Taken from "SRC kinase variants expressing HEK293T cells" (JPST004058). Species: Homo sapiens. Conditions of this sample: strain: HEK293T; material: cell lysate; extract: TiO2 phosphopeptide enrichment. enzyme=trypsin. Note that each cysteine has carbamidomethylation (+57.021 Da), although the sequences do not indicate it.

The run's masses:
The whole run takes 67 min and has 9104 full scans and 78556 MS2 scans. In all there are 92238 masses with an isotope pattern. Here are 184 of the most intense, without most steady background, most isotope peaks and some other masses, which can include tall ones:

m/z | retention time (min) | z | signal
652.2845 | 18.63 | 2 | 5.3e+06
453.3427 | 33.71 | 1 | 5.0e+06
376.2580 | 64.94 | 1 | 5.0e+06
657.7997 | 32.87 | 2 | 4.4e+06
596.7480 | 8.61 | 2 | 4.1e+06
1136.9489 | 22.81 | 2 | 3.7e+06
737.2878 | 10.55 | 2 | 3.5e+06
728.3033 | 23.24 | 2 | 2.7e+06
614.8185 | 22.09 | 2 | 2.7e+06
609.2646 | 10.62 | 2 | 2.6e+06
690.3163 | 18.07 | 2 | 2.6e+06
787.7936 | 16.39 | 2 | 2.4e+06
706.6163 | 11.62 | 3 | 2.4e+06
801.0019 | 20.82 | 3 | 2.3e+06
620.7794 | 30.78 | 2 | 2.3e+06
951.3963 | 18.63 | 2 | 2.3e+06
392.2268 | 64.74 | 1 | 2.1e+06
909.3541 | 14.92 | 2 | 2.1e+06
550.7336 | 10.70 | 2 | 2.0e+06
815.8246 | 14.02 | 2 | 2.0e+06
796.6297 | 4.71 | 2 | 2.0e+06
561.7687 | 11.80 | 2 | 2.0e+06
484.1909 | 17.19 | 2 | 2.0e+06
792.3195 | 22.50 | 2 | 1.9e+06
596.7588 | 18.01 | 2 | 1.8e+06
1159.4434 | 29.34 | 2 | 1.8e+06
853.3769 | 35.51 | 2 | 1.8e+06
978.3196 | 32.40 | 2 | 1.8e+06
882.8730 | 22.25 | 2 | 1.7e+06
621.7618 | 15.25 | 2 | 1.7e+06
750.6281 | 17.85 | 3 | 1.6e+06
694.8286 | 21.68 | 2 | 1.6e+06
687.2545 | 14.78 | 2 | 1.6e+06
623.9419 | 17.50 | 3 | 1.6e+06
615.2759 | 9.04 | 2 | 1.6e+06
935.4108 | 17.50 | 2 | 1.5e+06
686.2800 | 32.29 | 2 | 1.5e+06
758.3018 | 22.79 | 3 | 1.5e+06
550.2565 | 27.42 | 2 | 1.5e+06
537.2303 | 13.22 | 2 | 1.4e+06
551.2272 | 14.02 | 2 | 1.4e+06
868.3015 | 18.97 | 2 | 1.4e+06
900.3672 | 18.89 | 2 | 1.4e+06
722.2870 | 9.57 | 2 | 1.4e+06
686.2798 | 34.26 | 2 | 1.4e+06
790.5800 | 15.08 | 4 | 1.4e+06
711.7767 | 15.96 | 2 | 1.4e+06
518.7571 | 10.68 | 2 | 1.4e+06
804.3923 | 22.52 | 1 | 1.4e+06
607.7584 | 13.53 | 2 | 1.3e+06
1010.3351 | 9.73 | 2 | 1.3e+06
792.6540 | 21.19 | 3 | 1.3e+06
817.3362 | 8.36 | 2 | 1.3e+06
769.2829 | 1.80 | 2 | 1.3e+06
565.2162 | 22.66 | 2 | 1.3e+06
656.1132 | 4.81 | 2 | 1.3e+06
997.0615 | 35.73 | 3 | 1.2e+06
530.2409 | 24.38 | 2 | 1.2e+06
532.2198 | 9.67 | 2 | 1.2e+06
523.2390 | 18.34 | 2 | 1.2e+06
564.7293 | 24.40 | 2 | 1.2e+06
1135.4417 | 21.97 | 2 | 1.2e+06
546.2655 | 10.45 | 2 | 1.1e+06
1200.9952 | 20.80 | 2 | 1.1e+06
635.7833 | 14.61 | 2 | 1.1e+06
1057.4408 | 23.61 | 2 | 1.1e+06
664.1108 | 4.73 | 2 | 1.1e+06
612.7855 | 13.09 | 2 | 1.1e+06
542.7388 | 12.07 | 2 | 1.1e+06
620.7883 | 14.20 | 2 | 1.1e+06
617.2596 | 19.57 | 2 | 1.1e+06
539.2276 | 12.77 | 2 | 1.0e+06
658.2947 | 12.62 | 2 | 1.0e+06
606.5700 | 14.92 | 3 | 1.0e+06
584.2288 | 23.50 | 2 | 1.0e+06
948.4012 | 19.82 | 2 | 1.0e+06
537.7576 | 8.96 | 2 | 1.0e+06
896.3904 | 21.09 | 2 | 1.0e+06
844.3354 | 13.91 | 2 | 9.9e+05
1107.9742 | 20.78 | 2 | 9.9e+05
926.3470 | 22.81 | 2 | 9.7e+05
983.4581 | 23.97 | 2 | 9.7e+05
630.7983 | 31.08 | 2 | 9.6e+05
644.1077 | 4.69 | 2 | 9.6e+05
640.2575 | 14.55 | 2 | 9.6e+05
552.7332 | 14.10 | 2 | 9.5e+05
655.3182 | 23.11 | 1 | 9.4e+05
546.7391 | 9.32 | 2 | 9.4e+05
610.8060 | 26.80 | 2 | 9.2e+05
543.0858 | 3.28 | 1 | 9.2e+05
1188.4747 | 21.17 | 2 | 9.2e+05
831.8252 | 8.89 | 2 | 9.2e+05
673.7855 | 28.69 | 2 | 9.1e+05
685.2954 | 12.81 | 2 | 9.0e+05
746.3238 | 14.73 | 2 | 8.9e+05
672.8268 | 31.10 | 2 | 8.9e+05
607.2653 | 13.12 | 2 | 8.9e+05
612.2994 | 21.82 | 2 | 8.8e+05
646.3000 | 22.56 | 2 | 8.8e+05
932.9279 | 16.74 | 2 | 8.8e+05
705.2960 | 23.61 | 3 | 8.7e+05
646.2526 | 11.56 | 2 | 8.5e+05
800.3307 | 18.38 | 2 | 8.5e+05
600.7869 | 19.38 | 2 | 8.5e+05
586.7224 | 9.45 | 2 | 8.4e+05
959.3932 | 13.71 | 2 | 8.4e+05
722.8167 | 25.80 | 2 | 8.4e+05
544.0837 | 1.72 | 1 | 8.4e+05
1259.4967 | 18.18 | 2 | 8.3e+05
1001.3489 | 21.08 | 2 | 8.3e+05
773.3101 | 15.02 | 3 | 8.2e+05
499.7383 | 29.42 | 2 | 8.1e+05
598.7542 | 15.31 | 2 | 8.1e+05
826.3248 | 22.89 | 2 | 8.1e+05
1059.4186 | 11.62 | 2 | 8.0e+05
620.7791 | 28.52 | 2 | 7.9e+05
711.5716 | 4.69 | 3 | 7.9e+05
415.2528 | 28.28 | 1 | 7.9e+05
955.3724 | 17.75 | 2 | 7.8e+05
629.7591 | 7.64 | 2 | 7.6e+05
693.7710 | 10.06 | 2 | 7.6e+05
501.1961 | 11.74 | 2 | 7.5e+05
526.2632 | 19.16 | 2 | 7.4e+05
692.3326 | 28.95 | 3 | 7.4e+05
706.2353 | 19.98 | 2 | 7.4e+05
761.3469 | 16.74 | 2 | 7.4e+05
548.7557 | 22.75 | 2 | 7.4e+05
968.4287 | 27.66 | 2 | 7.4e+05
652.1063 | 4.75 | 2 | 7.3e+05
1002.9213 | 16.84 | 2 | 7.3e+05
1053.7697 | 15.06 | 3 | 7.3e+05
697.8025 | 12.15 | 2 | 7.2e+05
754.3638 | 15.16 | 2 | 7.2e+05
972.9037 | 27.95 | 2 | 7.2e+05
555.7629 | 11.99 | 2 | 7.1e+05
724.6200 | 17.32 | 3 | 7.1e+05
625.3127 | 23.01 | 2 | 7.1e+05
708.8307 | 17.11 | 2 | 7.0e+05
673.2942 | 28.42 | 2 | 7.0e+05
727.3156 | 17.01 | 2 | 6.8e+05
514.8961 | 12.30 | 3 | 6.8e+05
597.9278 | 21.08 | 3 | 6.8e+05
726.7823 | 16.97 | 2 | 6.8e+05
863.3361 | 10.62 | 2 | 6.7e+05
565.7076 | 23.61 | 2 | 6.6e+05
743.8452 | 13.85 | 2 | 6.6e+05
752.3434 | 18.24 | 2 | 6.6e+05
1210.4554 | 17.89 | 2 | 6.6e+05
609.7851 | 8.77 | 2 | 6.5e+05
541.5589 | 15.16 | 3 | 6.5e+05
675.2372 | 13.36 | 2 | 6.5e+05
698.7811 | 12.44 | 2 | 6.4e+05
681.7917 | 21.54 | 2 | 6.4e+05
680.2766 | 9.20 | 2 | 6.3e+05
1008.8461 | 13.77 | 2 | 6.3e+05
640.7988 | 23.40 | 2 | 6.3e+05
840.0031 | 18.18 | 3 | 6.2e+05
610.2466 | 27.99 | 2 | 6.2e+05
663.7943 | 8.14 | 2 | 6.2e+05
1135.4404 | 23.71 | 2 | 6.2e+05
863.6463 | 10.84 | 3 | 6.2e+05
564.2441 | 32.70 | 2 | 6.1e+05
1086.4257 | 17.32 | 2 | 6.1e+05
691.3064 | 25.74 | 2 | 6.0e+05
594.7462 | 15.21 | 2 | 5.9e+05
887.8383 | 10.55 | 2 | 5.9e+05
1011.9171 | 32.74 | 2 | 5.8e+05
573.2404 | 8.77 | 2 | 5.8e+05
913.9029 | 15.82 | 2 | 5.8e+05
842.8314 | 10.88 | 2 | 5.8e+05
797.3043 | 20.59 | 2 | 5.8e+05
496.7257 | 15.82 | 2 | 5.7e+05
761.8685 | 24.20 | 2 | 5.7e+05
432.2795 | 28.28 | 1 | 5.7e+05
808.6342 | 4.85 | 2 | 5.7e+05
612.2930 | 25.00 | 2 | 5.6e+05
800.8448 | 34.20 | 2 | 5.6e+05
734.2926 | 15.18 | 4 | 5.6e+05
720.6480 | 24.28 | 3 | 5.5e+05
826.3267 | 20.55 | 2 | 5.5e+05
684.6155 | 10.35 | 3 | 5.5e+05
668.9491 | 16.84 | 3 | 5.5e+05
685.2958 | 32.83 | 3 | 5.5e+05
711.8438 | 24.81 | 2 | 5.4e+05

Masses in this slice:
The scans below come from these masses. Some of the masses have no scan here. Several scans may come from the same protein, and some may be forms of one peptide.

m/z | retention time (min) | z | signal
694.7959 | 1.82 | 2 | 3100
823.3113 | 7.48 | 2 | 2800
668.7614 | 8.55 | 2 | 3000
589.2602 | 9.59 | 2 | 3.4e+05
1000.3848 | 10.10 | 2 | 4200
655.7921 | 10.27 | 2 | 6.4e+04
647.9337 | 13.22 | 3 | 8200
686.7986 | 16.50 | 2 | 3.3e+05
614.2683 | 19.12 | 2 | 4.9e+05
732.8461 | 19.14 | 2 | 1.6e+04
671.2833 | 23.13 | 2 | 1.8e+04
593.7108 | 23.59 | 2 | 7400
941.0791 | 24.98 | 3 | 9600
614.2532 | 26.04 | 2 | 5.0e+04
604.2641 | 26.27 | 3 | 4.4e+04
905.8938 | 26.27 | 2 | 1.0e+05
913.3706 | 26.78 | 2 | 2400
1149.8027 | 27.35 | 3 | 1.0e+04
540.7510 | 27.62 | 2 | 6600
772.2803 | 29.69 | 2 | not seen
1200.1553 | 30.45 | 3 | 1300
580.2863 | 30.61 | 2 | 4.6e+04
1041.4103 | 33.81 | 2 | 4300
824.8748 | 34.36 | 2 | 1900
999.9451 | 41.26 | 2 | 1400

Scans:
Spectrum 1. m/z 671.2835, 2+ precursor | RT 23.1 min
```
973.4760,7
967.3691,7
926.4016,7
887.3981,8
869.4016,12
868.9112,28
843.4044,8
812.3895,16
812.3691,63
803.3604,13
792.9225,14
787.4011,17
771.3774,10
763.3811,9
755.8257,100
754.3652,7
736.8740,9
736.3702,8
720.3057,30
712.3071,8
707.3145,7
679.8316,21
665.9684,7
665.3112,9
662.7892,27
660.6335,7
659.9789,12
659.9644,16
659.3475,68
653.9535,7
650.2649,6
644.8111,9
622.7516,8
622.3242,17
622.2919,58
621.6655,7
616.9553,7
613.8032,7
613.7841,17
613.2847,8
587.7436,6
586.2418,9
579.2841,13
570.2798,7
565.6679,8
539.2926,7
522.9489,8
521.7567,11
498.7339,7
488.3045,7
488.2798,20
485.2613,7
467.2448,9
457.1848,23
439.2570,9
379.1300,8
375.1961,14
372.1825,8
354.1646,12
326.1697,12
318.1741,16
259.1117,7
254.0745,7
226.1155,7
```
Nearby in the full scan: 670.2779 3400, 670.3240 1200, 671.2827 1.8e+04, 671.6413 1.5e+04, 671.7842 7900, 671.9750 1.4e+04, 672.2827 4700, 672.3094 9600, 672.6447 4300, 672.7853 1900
Marked peaks: 318.1741: y3 | 375.1961: y4 | 488.2798: y5 | 659.3475: y7 | 787.4011: y8 | 973.4760: y9 | 967.3691: b8 | 521.7567: y10-H3PO4²⁺ | 457.1848: b4-H3PO4 | 869.4016: b8-H3PO4 | 926.4016: b9-H3PO4 | 622.2919: precursor-H3PO4²⁺
Putative peptide: SNS(+79.97)WQGNLGGNK
Confidence in the match: 70%
Runners-up: S(+79.97)NSWQGNLGGNK (confidence 30%)
The doubt is over which residue is modified.

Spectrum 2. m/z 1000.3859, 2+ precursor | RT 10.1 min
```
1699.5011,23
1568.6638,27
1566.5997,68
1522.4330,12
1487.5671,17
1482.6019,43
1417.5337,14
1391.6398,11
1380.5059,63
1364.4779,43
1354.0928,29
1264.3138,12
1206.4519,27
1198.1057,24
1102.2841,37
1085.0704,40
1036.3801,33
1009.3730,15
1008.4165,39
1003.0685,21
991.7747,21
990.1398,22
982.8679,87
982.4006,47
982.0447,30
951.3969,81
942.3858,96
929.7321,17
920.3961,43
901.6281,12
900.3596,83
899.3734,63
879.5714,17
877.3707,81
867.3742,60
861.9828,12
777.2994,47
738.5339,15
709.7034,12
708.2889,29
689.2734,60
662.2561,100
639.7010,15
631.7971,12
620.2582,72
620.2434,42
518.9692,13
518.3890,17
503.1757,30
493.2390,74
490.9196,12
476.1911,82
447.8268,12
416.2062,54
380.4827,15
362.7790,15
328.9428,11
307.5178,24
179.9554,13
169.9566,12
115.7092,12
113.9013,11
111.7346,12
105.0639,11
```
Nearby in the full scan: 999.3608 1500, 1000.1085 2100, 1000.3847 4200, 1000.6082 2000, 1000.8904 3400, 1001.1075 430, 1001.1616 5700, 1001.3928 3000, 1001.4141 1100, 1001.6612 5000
Marked peaks: 416.2062: y4 | 1206.4519: y12 | 1380.5059: y14 | 1566.5997: y16 | 620.2582: b7 | 982.4006: b11 | 1417.5337: b16 | 920.3961: y10-H3PO4 | 503.1757: b6-H2O | 689.2734: b8-H2O | 877.3707: b10-H2O | 951.3969: precursor-H3PO4²⁺
Putative peptide: DSGSSSVSSTSSSSSSS(+79.97)PGDK
Confidence in the match: 55%
Runners-up: DSGSSSVSSTSSSSSS(+79.97)SPGDK (confidence 10%); DSGSSSVSSTSSSSS(+79.97)SSPGDK (confidence 10%); DSGSSSVSSTSSSS(+79.97)SSSPGDK (confidence 5%); another sequence or form (confidence 20%)
The doubt is over which residue is modified.

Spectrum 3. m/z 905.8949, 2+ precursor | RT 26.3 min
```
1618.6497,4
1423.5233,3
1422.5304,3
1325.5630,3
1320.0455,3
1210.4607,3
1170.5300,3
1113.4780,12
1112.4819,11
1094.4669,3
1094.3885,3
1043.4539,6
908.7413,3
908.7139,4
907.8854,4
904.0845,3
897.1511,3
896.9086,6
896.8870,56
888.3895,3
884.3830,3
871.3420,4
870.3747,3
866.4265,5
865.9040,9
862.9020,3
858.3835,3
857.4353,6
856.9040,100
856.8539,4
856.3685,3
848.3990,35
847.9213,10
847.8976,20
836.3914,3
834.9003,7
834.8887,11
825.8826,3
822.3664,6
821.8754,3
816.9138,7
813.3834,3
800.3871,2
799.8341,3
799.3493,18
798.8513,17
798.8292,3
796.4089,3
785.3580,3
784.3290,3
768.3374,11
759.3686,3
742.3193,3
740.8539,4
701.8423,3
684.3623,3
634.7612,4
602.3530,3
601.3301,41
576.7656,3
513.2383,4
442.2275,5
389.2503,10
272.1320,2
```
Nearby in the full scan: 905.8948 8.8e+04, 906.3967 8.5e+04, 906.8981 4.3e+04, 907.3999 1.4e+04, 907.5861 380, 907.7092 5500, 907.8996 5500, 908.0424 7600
Marked peaks: 389.2503: y3 | 601.3301: y5 | 768.3374: y6 | 513.2383: y8²⁺ | 634.7612: y9²⁺ | 798.8513: y12²⁺ | 856.3685: y13²⁺ | 442.2275: b4 | 1043.4539: b8 | 1210.4607: b9 | 1422.5304: b11 | 1170.5300: y9-H3PO4 | 1112.4819: b9-H3PO4 | 1618.6497: b13-H2O | 856.9040: precursor-H3PO4²⁺ | 896.8870: precursor-H2O²⁺ | 799.3493: y12²⁺+i | 1113.4780: b9-H3PO4+i | 1423.5233: b11+i
Putative peptide: VDNLTY(+79.97)RTS(+79.97)PDTLR
Confidence in the match: 95%
Runners-up: n/a

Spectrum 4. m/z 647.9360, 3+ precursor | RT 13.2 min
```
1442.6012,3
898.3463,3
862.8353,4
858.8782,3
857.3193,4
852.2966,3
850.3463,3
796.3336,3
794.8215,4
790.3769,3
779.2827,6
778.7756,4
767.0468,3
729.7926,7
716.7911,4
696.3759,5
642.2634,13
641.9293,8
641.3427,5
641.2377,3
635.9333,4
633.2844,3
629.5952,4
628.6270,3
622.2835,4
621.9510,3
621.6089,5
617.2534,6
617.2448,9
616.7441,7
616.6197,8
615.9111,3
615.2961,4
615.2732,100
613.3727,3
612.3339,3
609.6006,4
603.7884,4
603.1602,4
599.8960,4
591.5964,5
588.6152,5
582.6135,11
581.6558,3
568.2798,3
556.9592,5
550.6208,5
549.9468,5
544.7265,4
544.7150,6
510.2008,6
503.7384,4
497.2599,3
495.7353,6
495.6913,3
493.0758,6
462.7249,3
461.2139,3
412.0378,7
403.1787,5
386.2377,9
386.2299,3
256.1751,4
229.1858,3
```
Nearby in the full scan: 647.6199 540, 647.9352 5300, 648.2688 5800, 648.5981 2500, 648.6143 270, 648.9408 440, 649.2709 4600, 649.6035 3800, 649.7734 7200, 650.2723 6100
Marked peaks: 386.2377: y4 | 612.3339: y6 | 633.2844: y12²⁺ | 256.1751: b2 | 510.2008: b8²⁺ | 778.7756: b13²⁺ | 862.8353: b15²⁺ | 898.3463: b16²⁺ | 497.2599: y5-H2O | 794.8215: y15-H3PO4²⁺ | 461.2139: b8-H3PO4²⁺ | 544.7150: b9-H3PO4²⁺ | 616.7441: b11-H3PO4²⁺ | 729.7926: b13-H3PO4²⁺ | 615.2732: precursor-H3PO4³⁺ | 641.9293: precursor-H2O³⁺ | 642.2634: precursor-NH3³⁺ | 617.2448: b11-H3PO4²⁺+i | 779.2827: b13²⁺+i
Putative peptide: RVS(+79.97)S(+79.97)SRSVS(+79.97)GSPEPAAK
Confidence in the match: 10%
Runners-up: RVSS(+79.97)S(+79.97)RSVS(+79.97)GSPEPAAK (confidence 10%); RVSS(+79.97)SRS(+79.97)VS(+79.97)GSPEPAAK (confidence 10%); RVS(+79.97)SS(+79.97)RSVS(+79.97)GSPEPAAK (confidence 5%); another sequence or form (confidence 65%)
The doubt is over which residue is modified.

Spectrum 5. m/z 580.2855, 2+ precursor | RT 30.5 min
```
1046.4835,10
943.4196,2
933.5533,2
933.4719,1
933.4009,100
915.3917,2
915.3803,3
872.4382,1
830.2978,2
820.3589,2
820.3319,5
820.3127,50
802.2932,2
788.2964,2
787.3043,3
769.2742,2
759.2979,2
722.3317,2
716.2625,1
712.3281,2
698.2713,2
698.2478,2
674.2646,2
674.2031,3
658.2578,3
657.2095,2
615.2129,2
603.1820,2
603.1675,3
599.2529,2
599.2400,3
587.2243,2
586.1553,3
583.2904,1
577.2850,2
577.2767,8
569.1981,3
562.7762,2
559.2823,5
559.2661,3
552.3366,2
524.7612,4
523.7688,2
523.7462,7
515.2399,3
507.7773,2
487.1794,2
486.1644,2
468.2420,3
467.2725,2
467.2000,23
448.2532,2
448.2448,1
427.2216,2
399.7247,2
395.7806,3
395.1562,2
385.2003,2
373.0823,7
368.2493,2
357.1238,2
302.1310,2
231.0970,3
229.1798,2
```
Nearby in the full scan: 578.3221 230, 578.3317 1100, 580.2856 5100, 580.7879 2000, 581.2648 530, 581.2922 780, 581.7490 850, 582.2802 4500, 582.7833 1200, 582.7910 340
Marked peaks: 448.2448: y4 | 577.2850: y5 | 820.3127: y6 | 933.4009: y7 | 467.2000: y7²⁺ | 1046.4835: y8 | 523.7462: y8²⁺ | 583.2904: b4 | 712.3281: b5 | 559.2661: y5-H2O | 915.3803: y7-H2O | 231.0970: int(ET) | 357.1238: int(IY(+79.97)) | 373.0823: int(Y(+79.97)E) | 486.1644: int(IY(+79.97)E) | 599.2529: int(LIY(+79.97)E) | 603.1675: int(Y(+79.97)ETE)
Putative peptide: LLIY(+79.97)ETEAK
Confidence in the match: 99%
Runners-up: n/a

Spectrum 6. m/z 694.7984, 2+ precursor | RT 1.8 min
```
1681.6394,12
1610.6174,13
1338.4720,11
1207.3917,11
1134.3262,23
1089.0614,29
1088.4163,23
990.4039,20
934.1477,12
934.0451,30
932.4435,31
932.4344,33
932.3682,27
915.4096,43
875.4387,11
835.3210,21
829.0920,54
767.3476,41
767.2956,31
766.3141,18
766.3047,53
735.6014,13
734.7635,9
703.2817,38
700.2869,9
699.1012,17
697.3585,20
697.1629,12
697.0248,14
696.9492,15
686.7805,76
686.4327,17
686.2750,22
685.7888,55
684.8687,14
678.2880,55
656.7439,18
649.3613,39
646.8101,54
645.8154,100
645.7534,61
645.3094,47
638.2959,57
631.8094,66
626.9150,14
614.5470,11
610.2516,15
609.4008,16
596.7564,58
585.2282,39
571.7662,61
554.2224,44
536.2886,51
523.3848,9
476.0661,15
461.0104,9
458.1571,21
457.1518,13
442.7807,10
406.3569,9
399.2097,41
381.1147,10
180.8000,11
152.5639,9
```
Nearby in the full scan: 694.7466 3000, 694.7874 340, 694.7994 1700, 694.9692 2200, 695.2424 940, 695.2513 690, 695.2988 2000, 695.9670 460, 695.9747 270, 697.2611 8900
Marked peaks: 399.2097: y3 | 932.4344: y8 | 457.1518: b3 | 554.2224: b4 | 766.3047: b6 | 915.4096: y8-NH3 | 835.3210: b7-H2O | 645.8154: precursor-H3PO4²⁺ | 685.7888: precursor-H2O²⁺ | 686.2750: precursor-NH3²⁺
Putative peptide: Y(+79.97)GRPPDSHHSR
Confidence in the match: 90%
Runners-up: n/a

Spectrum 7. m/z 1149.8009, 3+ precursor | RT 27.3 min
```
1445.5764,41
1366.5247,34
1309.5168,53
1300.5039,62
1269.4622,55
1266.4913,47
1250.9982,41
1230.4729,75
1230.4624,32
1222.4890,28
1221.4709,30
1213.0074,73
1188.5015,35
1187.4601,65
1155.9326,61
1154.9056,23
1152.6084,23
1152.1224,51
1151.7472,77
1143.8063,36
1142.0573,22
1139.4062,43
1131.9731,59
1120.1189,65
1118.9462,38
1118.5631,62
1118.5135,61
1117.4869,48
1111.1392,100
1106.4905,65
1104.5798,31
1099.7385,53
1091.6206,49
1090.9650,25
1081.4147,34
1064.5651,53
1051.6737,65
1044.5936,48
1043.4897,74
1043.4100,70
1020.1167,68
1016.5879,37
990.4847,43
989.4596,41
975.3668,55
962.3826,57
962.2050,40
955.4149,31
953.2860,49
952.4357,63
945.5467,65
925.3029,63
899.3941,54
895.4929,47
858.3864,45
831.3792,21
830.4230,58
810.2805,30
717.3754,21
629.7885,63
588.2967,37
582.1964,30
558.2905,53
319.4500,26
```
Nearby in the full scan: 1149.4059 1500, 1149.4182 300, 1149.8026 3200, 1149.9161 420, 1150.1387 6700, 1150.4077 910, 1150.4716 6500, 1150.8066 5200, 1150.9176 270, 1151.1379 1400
Marked peaks: 558.2905: y5 | 831.3792: y8 | 989.4596: y10 | 1090.9650: y21²⁺ | 582.1964: b4 | 810.2805: b6 | 925.3029: b7 | 1139.4062: b9 | 1366.5247: b24²⁺ | 1445.5764: b26²⁺ | 858.3864: y17-NH3²⁺ | 1221.4709: b21-NH3²⁺ | 1300.5039: b23-NH3²⁺ | 1143.8063: precursor-H2O³⁺
Putative peptide: REES(+79.97)PMDVDQPS(+79.97)PSAQDTQSIASDGTPQGEK
Confidence in the match: 55%
Runners-up: REES(+79.97)PMDVDQPSPS(+79.97)AQDTQSIASDGTPQGEK (confidence 15%); REES(+79.97)PMDVDQPSPSAQDTQS(+79.97)IASDGTPQGEK (confidence 10%); REES(+79.97)PMDVDQPSPSAQDT(+79.97)QSIASDGTPQGEK (confidence 10%); another sequence or form (confidence 10%)
The doubt is over which residue is modified.

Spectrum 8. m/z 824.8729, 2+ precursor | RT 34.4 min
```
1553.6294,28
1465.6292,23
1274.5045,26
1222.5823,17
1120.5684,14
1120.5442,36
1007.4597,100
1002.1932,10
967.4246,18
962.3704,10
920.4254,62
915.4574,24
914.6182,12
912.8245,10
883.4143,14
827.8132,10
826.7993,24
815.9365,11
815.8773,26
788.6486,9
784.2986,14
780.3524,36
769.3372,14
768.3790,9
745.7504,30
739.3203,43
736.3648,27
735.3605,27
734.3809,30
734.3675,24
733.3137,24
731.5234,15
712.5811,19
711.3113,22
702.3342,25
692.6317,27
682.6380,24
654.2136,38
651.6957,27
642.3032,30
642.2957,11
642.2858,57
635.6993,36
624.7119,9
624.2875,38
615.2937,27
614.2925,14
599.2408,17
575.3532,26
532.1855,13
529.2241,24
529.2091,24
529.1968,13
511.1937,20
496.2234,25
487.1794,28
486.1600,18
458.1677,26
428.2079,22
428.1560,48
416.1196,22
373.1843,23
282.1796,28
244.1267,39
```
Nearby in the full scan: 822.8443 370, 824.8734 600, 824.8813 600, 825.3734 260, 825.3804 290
Marked peaks: 734.3675: y6 | 920.4254: y8 | 1007.4597: y9 | 1120.5442: y10 | 428.1560: b3 | 529.2091: b4 | 642.2858: b5 | 1274.5045: b11 | 780.3524: y13-H2O²⁺ | 511.1937: b4-H2O | 711.3113: b6-H2O | 614.2925: a5 | 815.8773: precursor-H2O²⁺ | 458.1677: int(LY(+79.97)T)
Putative peptide: ALY(+79.97)TLSGETEELSR
Confidence in the match: 90%
Runners-up: n/a

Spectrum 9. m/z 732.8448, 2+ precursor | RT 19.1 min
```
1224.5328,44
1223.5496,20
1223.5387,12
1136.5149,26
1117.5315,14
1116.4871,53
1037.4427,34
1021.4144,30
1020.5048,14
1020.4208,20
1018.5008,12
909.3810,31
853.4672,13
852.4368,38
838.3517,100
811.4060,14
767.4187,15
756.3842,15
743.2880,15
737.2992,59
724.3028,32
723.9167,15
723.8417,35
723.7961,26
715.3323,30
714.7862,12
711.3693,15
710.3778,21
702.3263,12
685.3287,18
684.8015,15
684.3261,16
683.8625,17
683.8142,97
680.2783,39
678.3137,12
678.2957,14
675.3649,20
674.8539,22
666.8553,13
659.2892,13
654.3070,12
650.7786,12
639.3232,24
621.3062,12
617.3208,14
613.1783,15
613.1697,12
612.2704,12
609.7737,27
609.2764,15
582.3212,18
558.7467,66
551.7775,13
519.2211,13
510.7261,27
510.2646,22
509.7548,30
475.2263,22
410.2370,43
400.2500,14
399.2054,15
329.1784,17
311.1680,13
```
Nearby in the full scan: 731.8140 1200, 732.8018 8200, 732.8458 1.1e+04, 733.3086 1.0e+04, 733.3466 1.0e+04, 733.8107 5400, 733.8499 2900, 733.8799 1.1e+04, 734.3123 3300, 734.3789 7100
Marked peaks: 680.2783: y6 | 737.2992: y7 | 838.3517: y8 | 909.3810: y9 | 1037.4427: y10 | 519.2211: y10²⁺ | 1223.5387: y12 | 612.2704: y12²⁺ | 329.1784: b3 | 1136.5149: b11 | 639.3232: y7-H3PO4 | 811.4060: y9-H3PO4 | 1020.4208: y10-NH3 | 311.1680: b3-H2O | 410.2370: b4-H2O | 710.3778: b7-H2O | 711.3693: b7-NH3 | 767.4187: b8-H2O | 683.8625: precursor-H3PO4²⁺ | 723.8417: precursor-H2O²⁺
Putative peptide: LQSVQATGPSS(+79.97)PGR
Confidence in the match: 85%
Runners-up: LQSVQATGPS(+79.97)SPGR (confidence 15%)
The doubt is over which residue is modified.

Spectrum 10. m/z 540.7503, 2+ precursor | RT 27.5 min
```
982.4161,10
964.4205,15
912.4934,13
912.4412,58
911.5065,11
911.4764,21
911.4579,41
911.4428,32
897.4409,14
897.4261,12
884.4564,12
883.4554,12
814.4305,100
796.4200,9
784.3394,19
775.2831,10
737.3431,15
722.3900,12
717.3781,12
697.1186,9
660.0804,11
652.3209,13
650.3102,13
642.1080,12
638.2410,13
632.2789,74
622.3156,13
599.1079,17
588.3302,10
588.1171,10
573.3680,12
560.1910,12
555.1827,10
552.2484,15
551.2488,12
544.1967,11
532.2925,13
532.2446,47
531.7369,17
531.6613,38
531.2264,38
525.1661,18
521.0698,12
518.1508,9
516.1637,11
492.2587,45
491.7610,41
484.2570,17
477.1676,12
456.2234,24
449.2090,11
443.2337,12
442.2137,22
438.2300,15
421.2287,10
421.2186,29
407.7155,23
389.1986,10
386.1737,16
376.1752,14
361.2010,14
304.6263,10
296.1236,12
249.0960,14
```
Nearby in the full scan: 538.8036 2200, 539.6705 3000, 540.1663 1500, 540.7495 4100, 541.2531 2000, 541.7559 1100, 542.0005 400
Marked peaks: 361.2010: y3 | 588.3302: y5 | 717.3781: y6 | 814.4305: y7 | 407.7155: y7²⁺ | 796.4200: y7-H2O | 883.4554: y8-H3PO4 | 964.4205: y8-NH3 | 622.3156: b6-H3PO4 | 491.7610: precursor-H3PO4²⁺ | 531.7369: precursor-H2O²⁺ | 532.2446: precursor-NH3²⁺ | 492.2587: precursor-H3PO4²⁺+i | 884.4564: y8-H3PO4+i
Putative peptide: VS(+79.97)PENLVDK
Confidence in the match: 99%
Runners-up: n/a

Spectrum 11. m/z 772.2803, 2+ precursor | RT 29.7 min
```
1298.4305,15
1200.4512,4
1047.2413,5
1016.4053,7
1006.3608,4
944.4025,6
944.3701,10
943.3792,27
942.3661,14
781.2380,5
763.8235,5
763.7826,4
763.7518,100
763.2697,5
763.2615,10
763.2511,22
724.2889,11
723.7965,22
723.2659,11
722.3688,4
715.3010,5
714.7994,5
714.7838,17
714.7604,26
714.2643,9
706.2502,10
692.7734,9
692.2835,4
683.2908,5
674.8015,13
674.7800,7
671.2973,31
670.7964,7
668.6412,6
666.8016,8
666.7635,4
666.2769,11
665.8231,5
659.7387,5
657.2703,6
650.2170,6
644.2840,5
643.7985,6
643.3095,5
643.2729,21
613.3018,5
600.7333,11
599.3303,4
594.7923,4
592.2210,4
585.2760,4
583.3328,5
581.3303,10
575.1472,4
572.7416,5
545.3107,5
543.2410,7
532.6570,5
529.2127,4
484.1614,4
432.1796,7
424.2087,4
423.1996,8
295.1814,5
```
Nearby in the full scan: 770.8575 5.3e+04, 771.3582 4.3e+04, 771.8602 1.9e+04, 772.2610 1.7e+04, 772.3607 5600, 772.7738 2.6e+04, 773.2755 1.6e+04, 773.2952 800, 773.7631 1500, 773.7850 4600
Marked peaks: 423.1996: b3 | 666.2769: b6 | 763.2697: precursor-H2O²⁺ | 763.7518: precursor-NH3²⁺
Putative peptide: KT(+79.97)LAGDSSS(+79.97)DCSR
Confidence in the match: 15%
Runners-up: KT(+79.97)LAGDSS(+79.97)SDCSR (confidence 10%); KT(+79.97)LAGDS(+79.97)SSDCSR (confidence 10%); KT(+79.97)LAGDSSSDCS(+79.97)R (confidence 5%); another sequence or form (confidence 60%)
The doubt is over which residue is modified.

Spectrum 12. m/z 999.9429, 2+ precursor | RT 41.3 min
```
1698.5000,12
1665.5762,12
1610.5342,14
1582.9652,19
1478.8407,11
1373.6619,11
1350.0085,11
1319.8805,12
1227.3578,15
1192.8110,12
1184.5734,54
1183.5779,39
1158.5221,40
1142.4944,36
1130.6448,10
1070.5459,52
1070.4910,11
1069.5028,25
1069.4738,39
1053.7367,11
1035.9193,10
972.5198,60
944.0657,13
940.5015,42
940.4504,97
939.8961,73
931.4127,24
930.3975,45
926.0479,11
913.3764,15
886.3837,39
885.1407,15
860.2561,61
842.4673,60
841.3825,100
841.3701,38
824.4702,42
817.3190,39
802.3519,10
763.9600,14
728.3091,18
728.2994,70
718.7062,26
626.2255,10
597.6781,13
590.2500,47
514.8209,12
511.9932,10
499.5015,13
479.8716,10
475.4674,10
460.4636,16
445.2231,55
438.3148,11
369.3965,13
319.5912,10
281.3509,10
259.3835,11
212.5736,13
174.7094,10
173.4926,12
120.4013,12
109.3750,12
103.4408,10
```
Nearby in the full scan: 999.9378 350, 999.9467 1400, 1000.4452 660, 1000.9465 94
Marked peaks: 728.2994: y6 | 841.3825: y7 | 940.4504: y8 | 1069.5028: y9 | 886.3837: y15²⁺ | 817.3190: b7 | 930.3975: b8 | 1158.5221: b10 | 842.4673: y8-H3PO4 | 913.3764: b8-NH3
Putative peptide: NINMDNDLEVLTSS(+79.97)PTR
Confidence in the match: 55%
Runners-up: NINMDNDLEVLTSSPT(+79.97)R (confidence 20%); NINMDNDLEVLTS(+79.97)SPTR (confidence 10%); another sequence or form (confidence 15%)
The doubt is over which residue is modified.

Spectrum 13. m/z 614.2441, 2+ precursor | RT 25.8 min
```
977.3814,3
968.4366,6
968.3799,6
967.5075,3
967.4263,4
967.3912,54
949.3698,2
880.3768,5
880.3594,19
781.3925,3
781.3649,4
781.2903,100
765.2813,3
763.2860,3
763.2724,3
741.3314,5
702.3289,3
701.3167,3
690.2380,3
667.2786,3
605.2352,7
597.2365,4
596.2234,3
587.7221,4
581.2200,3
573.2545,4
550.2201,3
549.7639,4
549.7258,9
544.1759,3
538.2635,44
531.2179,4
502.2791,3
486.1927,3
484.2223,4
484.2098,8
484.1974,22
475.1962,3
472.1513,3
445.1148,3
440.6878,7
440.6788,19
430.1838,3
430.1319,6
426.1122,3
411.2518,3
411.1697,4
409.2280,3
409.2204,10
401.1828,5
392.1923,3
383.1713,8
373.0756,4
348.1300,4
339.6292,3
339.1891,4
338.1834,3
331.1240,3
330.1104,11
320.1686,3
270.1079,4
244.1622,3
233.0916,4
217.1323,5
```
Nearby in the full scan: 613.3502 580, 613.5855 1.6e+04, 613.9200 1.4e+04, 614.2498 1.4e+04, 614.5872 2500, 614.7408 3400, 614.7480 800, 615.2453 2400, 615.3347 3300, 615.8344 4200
Marked peaks: 338.1834: y2 | 409.2204: y3 | 538.2635: y4 | 781.2903: y5 | 880.3594: y6 | 440.6878: y6²⁺ | 967.3912: y7 | 484.1974: y7²⁺ | 549.7258: y8²⁺ | 392.1923: y3-NH3 | 763.2860: y5-H2O | 949.3698: y7-H2O | 475.1962: y7-H2O²⁺ | 330.1104: b3-H2O | 233.0916: a2 | 605.2352: precursor-H2O²⁺ | 472.1513: int(VY(+79.97)E)
Putative peptide: EMSVY(+79.97)EAYR
Confidence in the match: 99%
Runners-up: n/a

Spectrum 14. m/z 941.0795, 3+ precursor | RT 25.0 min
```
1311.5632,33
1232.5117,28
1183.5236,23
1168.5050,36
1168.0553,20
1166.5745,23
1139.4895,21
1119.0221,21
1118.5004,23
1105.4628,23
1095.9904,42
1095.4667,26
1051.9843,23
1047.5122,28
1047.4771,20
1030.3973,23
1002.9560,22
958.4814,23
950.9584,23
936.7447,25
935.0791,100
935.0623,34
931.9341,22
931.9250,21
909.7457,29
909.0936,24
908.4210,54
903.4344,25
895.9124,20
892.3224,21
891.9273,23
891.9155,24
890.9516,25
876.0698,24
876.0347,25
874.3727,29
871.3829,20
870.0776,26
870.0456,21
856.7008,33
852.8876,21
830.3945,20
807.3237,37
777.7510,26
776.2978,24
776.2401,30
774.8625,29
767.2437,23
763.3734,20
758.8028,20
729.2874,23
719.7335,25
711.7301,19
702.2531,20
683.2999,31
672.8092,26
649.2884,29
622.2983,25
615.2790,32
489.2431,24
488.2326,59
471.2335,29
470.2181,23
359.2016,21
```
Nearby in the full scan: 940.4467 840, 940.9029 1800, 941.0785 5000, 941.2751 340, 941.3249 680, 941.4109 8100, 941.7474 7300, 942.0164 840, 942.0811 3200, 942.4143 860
Marked peaks: none made
Putative peptide: unidentified

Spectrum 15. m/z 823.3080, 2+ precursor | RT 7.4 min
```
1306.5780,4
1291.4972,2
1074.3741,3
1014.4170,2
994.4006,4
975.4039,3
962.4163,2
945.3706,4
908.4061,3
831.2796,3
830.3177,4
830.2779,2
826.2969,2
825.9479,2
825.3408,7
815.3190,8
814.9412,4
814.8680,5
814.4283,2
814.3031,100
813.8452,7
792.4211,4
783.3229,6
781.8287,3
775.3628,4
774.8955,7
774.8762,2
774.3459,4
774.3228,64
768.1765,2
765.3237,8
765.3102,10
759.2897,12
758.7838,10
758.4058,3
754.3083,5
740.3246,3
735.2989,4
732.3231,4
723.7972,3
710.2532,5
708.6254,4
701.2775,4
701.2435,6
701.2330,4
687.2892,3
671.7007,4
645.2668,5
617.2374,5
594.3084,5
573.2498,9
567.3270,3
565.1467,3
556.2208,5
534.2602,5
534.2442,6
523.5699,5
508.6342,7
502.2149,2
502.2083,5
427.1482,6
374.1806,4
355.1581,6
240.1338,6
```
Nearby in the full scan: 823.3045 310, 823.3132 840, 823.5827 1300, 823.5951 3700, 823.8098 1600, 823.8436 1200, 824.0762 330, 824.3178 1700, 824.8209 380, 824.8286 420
Marked peaks: 534.2442: y4 | 701.2435: y5 | 830.2779: y6 | 758.7838: y12²⁺ | 502.2149: b4 | 573.2498: b5 | 687.2892: b6 | 945.3706: b8 | 975.4039: y8-H3PO4 | 240.1338: b2-H2O | 355.1581: b3-H2O | 556.2208: b5-NH3 | 1014.4170: b9-H3PO4 | 701.2775: b12-H3PO4²⁺ | 774.3228: precursor-H3PO4²⁺ | 814.3031: precursor-H2O²⁺ | 759.2897: y12²⁺+i
Putative peptide: EKDEANEES(+79.97)EEEK
Confidence in the match: 99%
Runners-up: n/a

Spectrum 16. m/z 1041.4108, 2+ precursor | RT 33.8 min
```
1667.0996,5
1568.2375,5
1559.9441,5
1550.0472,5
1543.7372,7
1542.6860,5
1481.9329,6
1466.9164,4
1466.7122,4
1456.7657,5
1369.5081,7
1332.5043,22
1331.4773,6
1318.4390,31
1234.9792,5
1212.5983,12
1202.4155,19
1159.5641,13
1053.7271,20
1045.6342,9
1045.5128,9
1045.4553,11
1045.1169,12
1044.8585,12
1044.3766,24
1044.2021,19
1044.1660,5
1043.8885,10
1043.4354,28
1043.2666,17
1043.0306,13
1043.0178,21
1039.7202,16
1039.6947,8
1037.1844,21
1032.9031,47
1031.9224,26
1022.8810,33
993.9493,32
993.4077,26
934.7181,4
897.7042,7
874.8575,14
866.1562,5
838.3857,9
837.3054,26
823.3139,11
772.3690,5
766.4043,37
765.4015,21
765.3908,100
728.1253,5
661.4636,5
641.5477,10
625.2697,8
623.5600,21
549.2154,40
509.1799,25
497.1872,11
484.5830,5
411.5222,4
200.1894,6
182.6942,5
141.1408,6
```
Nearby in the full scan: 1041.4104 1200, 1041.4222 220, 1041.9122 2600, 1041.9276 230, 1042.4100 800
Marked peaks: 765.4015: y6 | 874.8575: y14²⁺ | 549.2154: b5 | 1202.4155: b10 | 1032.9031: precursor-NH3²⁺
Putative peptide: AMMSQSGHEY(+79.97)DPINYMK
Confidence in the match: 70%
Runners-up: AMMSQS(+79.97)GHEYDPINYMK (confidence 15%); another sequence or form (confidence 15%)
The doubt is over which residue is modified.

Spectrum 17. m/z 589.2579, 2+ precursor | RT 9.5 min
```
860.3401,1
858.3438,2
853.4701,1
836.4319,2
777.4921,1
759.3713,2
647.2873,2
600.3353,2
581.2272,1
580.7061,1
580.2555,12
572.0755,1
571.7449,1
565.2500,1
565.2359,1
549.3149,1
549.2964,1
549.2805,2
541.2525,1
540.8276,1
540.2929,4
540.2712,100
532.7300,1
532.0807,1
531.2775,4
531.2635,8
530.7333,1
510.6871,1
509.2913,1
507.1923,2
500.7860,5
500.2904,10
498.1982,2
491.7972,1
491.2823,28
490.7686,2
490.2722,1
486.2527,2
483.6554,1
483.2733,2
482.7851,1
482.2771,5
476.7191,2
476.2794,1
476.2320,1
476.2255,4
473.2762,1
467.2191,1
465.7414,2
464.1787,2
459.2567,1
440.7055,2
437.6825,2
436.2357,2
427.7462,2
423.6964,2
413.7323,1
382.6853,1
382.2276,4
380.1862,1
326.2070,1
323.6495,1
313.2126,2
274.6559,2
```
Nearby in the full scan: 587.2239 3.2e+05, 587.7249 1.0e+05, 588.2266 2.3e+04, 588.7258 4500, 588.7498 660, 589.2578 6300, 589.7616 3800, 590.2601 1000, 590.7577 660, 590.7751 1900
Marked peaks: 313.2126: b2 | 600.3353: y6-H3PO4 | 382.2276: b3-H3PO4 | 323.6495: b5-H3PO4²⁺ | 759.3713: b6-H3PO4 | 380.1862: b6-H3PO4²⁺ | 423.6964: b7-H3PO4²⁺ | 464.1787: b7-NH3²⁺ | 467.2191: b8-H3PO4²⁺ | 507.1923: b8-H2O²⁺ | 540.2712: precursor-H3PO4²⁺ | 580.2555: precursor-H2O²⁺
Putative peptide: RRS(+79.97)PS(+79.97)LSSK
Confidence in the match: 75%
Runners-up: RRS(+79.97)PSLSS(+79.97)K (confidence 10%); RRS(+79.97)PSLS(+79.97)SK (confidence 5%)
The doubt is over which residue is modified.

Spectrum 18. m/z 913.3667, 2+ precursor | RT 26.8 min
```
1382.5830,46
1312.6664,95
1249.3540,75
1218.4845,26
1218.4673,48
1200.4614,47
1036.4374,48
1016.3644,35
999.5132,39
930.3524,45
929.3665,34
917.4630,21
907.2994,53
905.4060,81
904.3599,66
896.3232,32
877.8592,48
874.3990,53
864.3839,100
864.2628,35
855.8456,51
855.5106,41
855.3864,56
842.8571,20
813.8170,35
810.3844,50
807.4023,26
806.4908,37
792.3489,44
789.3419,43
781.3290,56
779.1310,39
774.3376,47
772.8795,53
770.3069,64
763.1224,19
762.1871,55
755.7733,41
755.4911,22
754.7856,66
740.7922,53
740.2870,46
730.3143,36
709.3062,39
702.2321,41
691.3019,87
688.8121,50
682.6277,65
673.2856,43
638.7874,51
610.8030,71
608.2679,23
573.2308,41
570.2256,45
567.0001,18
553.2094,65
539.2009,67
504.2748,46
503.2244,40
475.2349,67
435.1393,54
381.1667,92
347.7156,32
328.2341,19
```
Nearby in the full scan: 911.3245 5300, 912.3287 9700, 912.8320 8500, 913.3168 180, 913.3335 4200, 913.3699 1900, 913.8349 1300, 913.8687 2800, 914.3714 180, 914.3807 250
Marked peaks: 475.2349: y4 | 929.3665: y7 | 1016.3644: y8 | 1218.4845: y10 | 740.2870: y13²⁺ | 813.8170: y14²⁺ | 877.8592: y16²⁺ | 608.2679: b7 | 709.3062: b8 | 730.3143: y6-H3PO4 | 1200.4614: y10-H2O | 503.2244: b6-H2O | 691.3019: b8-H2O | 792.3489: b9-H2O | 1382.5830: b14-H3PO4 | 864.3839: precursor-H3PO4²⁺ | 904.3599: precursor-H2O²⁺ | 740.7922: y13²⁺+i
Putative peptide: AAGFSSSTTSTS(+79.97)WEGNR
Confidence in the match: 45%
Runners-up: AAGFSSSTTST(+79.97)SWEGNR (confidence 30%); AAGFSSSTTS(+79.97)TSWEGNR (confidence 10%); another sequence or form (confidence 15%)
The doubt is over which residue is modified.

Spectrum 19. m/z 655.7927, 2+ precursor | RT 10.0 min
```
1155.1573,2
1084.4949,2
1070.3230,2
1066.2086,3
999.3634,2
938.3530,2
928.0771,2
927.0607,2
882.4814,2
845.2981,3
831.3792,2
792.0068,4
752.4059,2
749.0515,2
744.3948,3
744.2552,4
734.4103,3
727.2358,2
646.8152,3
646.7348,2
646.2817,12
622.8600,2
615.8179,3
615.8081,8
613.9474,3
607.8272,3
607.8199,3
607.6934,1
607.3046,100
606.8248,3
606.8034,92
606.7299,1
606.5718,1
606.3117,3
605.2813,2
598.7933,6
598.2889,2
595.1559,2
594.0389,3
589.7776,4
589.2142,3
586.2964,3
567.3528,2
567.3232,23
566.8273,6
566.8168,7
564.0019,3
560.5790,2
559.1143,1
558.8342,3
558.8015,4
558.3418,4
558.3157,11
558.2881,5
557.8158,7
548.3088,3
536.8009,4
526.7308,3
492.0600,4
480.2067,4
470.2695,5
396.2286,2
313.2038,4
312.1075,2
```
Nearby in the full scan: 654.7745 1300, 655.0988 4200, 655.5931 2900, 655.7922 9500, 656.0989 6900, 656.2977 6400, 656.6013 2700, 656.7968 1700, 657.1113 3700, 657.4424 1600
Marked peaks: 470.2695: y4 | 567.3232: y5 | 831.3792: y7 | 313.2038: b2 | 480.2067: b3 | 744.2552: b5 | 938.3530: b7 | 646.2817: b5-H3PO4 | 727.2358: b5-NH3 | 606.8034: precursor-H3PO4²⁺ | 607.3046: precursor-H3PO4²⁺+i
Putative peptide: RRS(+79.97)PS(+79.97)PPPTR
Confidence in the match: 99%
Runners-up: n/a

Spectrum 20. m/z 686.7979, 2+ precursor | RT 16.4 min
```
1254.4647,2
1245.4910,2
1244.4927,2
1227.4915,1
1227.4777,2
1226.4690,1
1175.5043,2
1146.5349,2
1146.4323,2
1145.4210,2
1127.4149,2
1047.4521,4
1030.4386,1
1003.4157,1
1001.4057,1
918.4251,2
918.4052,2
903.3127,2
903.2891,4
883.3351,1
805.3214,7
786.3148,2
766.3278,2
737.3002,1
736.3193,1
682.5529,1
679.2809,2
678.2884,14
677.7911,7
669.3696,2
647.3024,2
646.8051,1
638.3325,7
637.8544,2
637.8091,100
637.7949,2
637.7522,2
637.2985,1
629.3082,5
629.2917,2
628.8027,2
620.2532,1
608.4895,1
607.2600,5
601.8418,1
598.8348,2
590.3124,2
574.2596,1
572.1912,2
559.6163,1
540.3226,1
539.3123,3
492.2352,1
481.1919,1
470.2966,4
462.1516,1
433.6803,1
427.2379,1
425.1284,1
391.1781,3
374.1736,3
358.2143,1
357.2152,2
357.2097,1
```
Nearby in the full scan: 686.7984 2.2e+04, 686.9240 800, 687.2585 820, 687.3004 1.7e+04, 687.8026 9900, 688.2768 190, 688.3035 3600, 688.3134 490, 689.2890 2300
Marked peaks: 391.1781: y3 | 607.2600: y5 | 903.2891: y7 | 1145.4210: y9 | 1244.4927: y10 | 357.2152: b3 | 470.2966: b4 | 637.2985: b5 | 766.3278: b6 | 1226.4690: b10 | 805.3214: y7-H3PO4 | 918.4052: y8-H3PO4 | 1047.4521: y9-H3PO4 | 1127.4149: y9-H2O | 1146.5349: y10-H3PO4 | 1227.4777: y10-NH3 | 539.3123: b5-H3PO4 | 637.8091: precursor-H3PO4²⁺ | 677.7911: precursor-H2O²⁺ | 678.2884: precursor-NH3²⁺ | 1146.4323: y9+i | 1245.4910: y10+i
Putative peptide: KVELS(+79.97)ESEEDK
Confidence in the match: 99%
Runners-up: n/a

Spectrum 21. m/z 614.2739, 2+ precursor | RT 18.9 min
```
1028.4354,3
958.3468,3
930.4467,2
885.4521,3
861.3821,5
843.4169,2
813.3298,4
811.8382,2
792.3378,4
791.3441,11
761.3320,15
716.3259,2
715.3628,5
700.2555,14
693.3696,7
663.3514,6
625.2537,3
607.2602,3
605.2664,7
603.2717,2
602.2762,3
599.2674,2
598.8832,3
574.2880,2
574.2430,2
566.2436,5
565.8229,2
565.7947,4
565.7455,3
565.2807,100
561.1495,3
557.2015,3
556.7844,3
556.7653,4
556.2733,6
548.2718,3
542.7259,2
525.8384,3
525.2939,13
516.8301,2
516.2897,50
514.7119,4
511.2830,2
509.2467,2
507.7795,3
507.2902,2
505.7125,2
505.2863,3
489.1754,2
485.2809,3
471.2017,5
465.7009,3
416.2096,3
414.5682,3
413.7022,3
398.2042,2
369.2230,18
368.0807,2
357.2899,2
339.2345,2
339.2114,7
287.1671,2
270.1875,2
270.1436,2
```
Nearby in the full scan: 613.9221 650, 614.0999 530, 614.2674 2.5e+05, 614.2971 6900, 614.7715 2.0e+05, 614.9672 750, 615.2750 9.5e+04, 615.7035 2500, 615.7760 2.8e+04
Marked peaks: 369.2230: y3 | 607.2602: y5 | 791.3441: y7 | 958.3468: y8 | 270.1875: b2 | 693.3696: y7-H3PO4 | 339.2114: b3-H3PO4 | 603.2717: b5-H2O | 761.3320: b7-H3PO4 | 565.2807: precursor-H3PO4²⁺ | 605.2664: precursor-H2O²⁺
Putative peptide: RLS(+79.97)PSAS(+79.97)PPR
Confidence in the match: 80%
Runners-up: another sequence or form (confidence 20%)

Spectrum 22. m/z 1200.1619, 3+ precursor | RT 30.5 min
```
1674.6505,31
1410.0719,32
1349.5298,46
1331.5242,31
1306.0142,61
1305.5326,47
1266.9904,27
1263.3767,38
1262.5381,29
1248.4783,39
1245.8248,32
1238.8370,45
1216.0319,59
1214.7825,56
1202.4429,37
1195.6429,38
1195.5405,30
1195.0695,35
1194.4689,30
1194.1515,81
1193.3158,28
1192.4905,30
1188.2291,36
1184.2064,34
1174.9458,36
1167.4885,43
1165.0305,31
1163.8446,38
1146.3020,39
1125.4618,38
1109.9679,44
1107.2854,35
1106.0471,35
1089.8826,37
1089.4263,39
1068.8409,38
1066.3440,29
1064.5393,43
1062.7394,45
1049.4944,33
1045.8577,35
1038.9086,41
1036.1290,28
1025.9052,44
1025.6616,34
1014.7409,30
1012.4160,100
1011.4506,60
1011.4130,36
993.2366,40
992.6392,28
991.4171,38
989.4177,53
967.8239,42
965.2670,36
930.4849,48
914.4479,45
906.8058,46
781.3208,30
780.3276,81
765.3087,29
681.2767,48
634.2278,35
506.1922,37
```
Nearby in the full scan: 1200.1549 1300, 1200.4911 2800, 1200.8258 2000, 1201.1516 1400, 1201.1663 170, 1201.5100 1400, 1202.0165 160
Marked peaks: 681.2767: y13²⁺ | 780.3276: y15²⁺ | 1011.4130: y19²⁺ | 1125.4618: y21²⁺ | 1305.5326: y25²⁺ | 634.2278: b6 | 989.4177: b9 | 1410.0719: y27-H2O²⁺ | 1331.5242: b13-H2O | 1167.4885: precursor-H3PO4³⁺ | 1194.1515: precursor-H2O³⁺ | 1194.4689: precursor-NH3³⁺
Putative peptide: SNDSTEQNLSDGTPMPDSYPTTPSS(+79.97)TDAATSESK
Confidence in the match: 15%
Runners-up: SNDSTEQNLSDGTPMPDSYPTTPSST(+79.97)DAATSESK (confidence 10%); SNDSTEQNLSDGTPMPDSY(+79.97)PTTPSSTDAATSESK (confidence 10%); SNDSTEQNLSDGTPMPDSYPTT(+79.97)PSSTDAATSESK (confidence 5%); another sequence or form (confidence 60%)
The doubt is over which residue is modified.

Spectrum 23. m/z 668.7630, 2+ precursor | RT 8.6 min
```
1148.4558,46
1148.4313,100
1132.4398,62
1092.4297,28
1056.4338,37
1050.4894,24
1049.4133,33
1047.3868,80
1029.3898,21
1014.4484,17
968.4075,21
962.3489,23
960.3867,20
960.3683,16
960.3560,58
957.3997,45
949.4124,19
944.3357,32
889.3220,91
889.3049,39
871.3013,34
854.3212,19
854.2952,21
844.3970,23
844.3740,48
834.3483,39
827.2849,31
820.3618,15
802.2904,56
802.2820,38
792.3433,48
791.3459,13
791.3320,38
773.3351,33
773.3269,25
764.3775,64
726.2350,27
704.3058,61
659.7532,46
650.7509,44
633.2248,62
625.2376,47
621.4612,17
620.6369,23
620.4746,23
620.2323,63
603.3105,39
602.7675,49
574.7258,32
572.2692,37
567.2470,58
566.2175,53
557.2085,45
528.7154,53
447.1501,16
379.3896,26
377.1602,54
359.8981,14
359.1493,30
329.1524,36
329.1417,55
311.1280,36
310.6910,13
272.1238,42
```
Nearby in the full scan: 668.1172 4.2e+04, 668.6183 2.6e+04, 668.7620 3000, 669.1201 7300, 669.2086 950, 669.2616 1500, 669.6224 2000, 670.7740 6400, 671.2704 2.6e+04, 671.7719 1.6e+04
Marked peaks: 802.2904: y6 | 889.3220: y7 | 960.3560: y8 | 1047.3868: y9 | 1148.4313: y10 | 574.7258: y10²⁺ | 625.2376: y11²⁺ | 377.1602: b4 | 704.3058: y6-H3PO4 | 791.3459: y7-H3PO4 | 871.3013: y7-H2O | 949.4124: y9-H3PO4 | 1029.3898: y9-H2O | 566.2175: y10-NH3²⁺ | 272.1238: b3-H2O | 359.1493: b4-H2O | 834.3483: b9-H3PO4 | 1092.4297: b11-H3PO4 | 659.7532: precursor-H2O²⁺
Putative peptide: STTSASTS(+79.97)EEEK
Confidence in the match: 90%
Runners-up: STTSAST(+79.97)SEEEK (confidence 10%)
The doubt is over which residue is modified.

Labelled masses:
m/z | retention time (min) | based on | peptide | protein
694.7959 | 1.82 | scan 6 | Y(+79.97)GRPPDSHHSR | SRSF2
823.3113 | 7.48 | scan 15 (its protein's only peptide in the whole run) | EKDEANEES(+79.97)EEEK | FAM161A (rests on one peptide)
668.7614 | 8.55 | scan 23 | STTSASTS(+79.97)EEEK (site uncertain) | NKAP
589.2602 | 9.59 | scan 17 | RRS(+79.97)PS(+79.97)LSSK (site uncertain) | SRRM1
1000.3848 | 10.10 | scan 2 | DSGSSSVSSTSSSSSSS(+79.97)PGDK (site uncertain) | ZNF703
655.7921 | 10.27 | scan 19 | RRS(+79.97)PS(+79.97)PPPTR | SRRM1
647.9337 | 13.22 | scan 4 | RVS(+79.97)S(+79.97)SRSVS(+79.97)GSPEPAAK (only a guess) | SRRM1, if the peptide is right
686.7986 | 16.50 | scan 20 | KVELS(+79.97)ESEEDK | SRRM1
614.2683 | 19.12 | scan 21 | RLS(+79.97)PSAS(+79.97)PPR (uncertain) | SRRM1, if the peptide is right
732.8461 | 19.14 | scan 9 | LQSVQATGPSS(+79.97)PGR (site uncertain) | MCC
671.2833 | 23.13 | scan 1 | SNS(+79.97)WQGNLGGNK (site uncertain) | ADAM22
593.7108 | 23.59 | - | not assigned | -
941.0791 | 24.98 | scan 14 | not assigned | -
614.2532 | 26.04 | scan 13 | EMSVY(+79.97)EAYR | PLEC
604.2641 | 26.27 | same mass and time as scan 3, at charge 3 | VDNLTY(+79.97)RTS(+79.97)PDTLR | SRSF2
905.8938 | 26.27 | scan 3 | VDNLTY(+79.97)RTS(+79.97)PDTLR | SRSF2
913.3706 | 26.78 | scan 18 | AAGFSSSTTSTS(+79.97)WEGNR (site uncertain) | DHX29
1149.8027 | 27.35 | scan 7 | REES(+79.97)PMDVDQPS(+79.97)PSAQDTQSIASDGTPQGEK (site uncertain) | HUWE1
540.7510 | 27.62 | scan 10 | VS(+79.97)PENLVDK | NCOR1
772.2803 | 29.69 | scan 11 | KT(+79.97)LAGDSSS(+79.97)DCSR (only a guess) | KDM2A, if the peptide is right
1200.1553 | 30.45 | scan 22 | SNDSTEQNLSDGTPMPDSYPTTPSS(+79.97)TDAATSESK (only a guess) | HUWE1, if the peptide is right
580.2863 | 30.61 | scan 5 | LLIY(+79.97)ETEAK | RBM25
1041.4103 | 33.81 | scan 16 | AMMSQSGHEY(+79.97)DPINYMK (site uncertain) | RBBP6
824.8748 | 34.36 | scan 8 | ALY(+79.97)TLSGETEELSR | CAMSAP3
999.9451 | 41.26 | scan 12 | NINMDNDLEVLTSS(+79.97)PTR (site uncertain) | USP16

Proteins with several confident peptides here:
- Scans 3 and 6: 2 peptides of Serine/arginine-rich splicing factor 2 (SRSF2, Q01130). These scans cover residues 18-31 and 92-102 of its 221 residues.
- Scans 17, 19 and 20: 3 peptides of Serine/arginine repetitive matrix protein 1 (SRRM1, Q8IYB3). These scans cover residues 459-469, 547-556 and 651-659 of its 904 residues. Scans 4 and 21 may belong here too.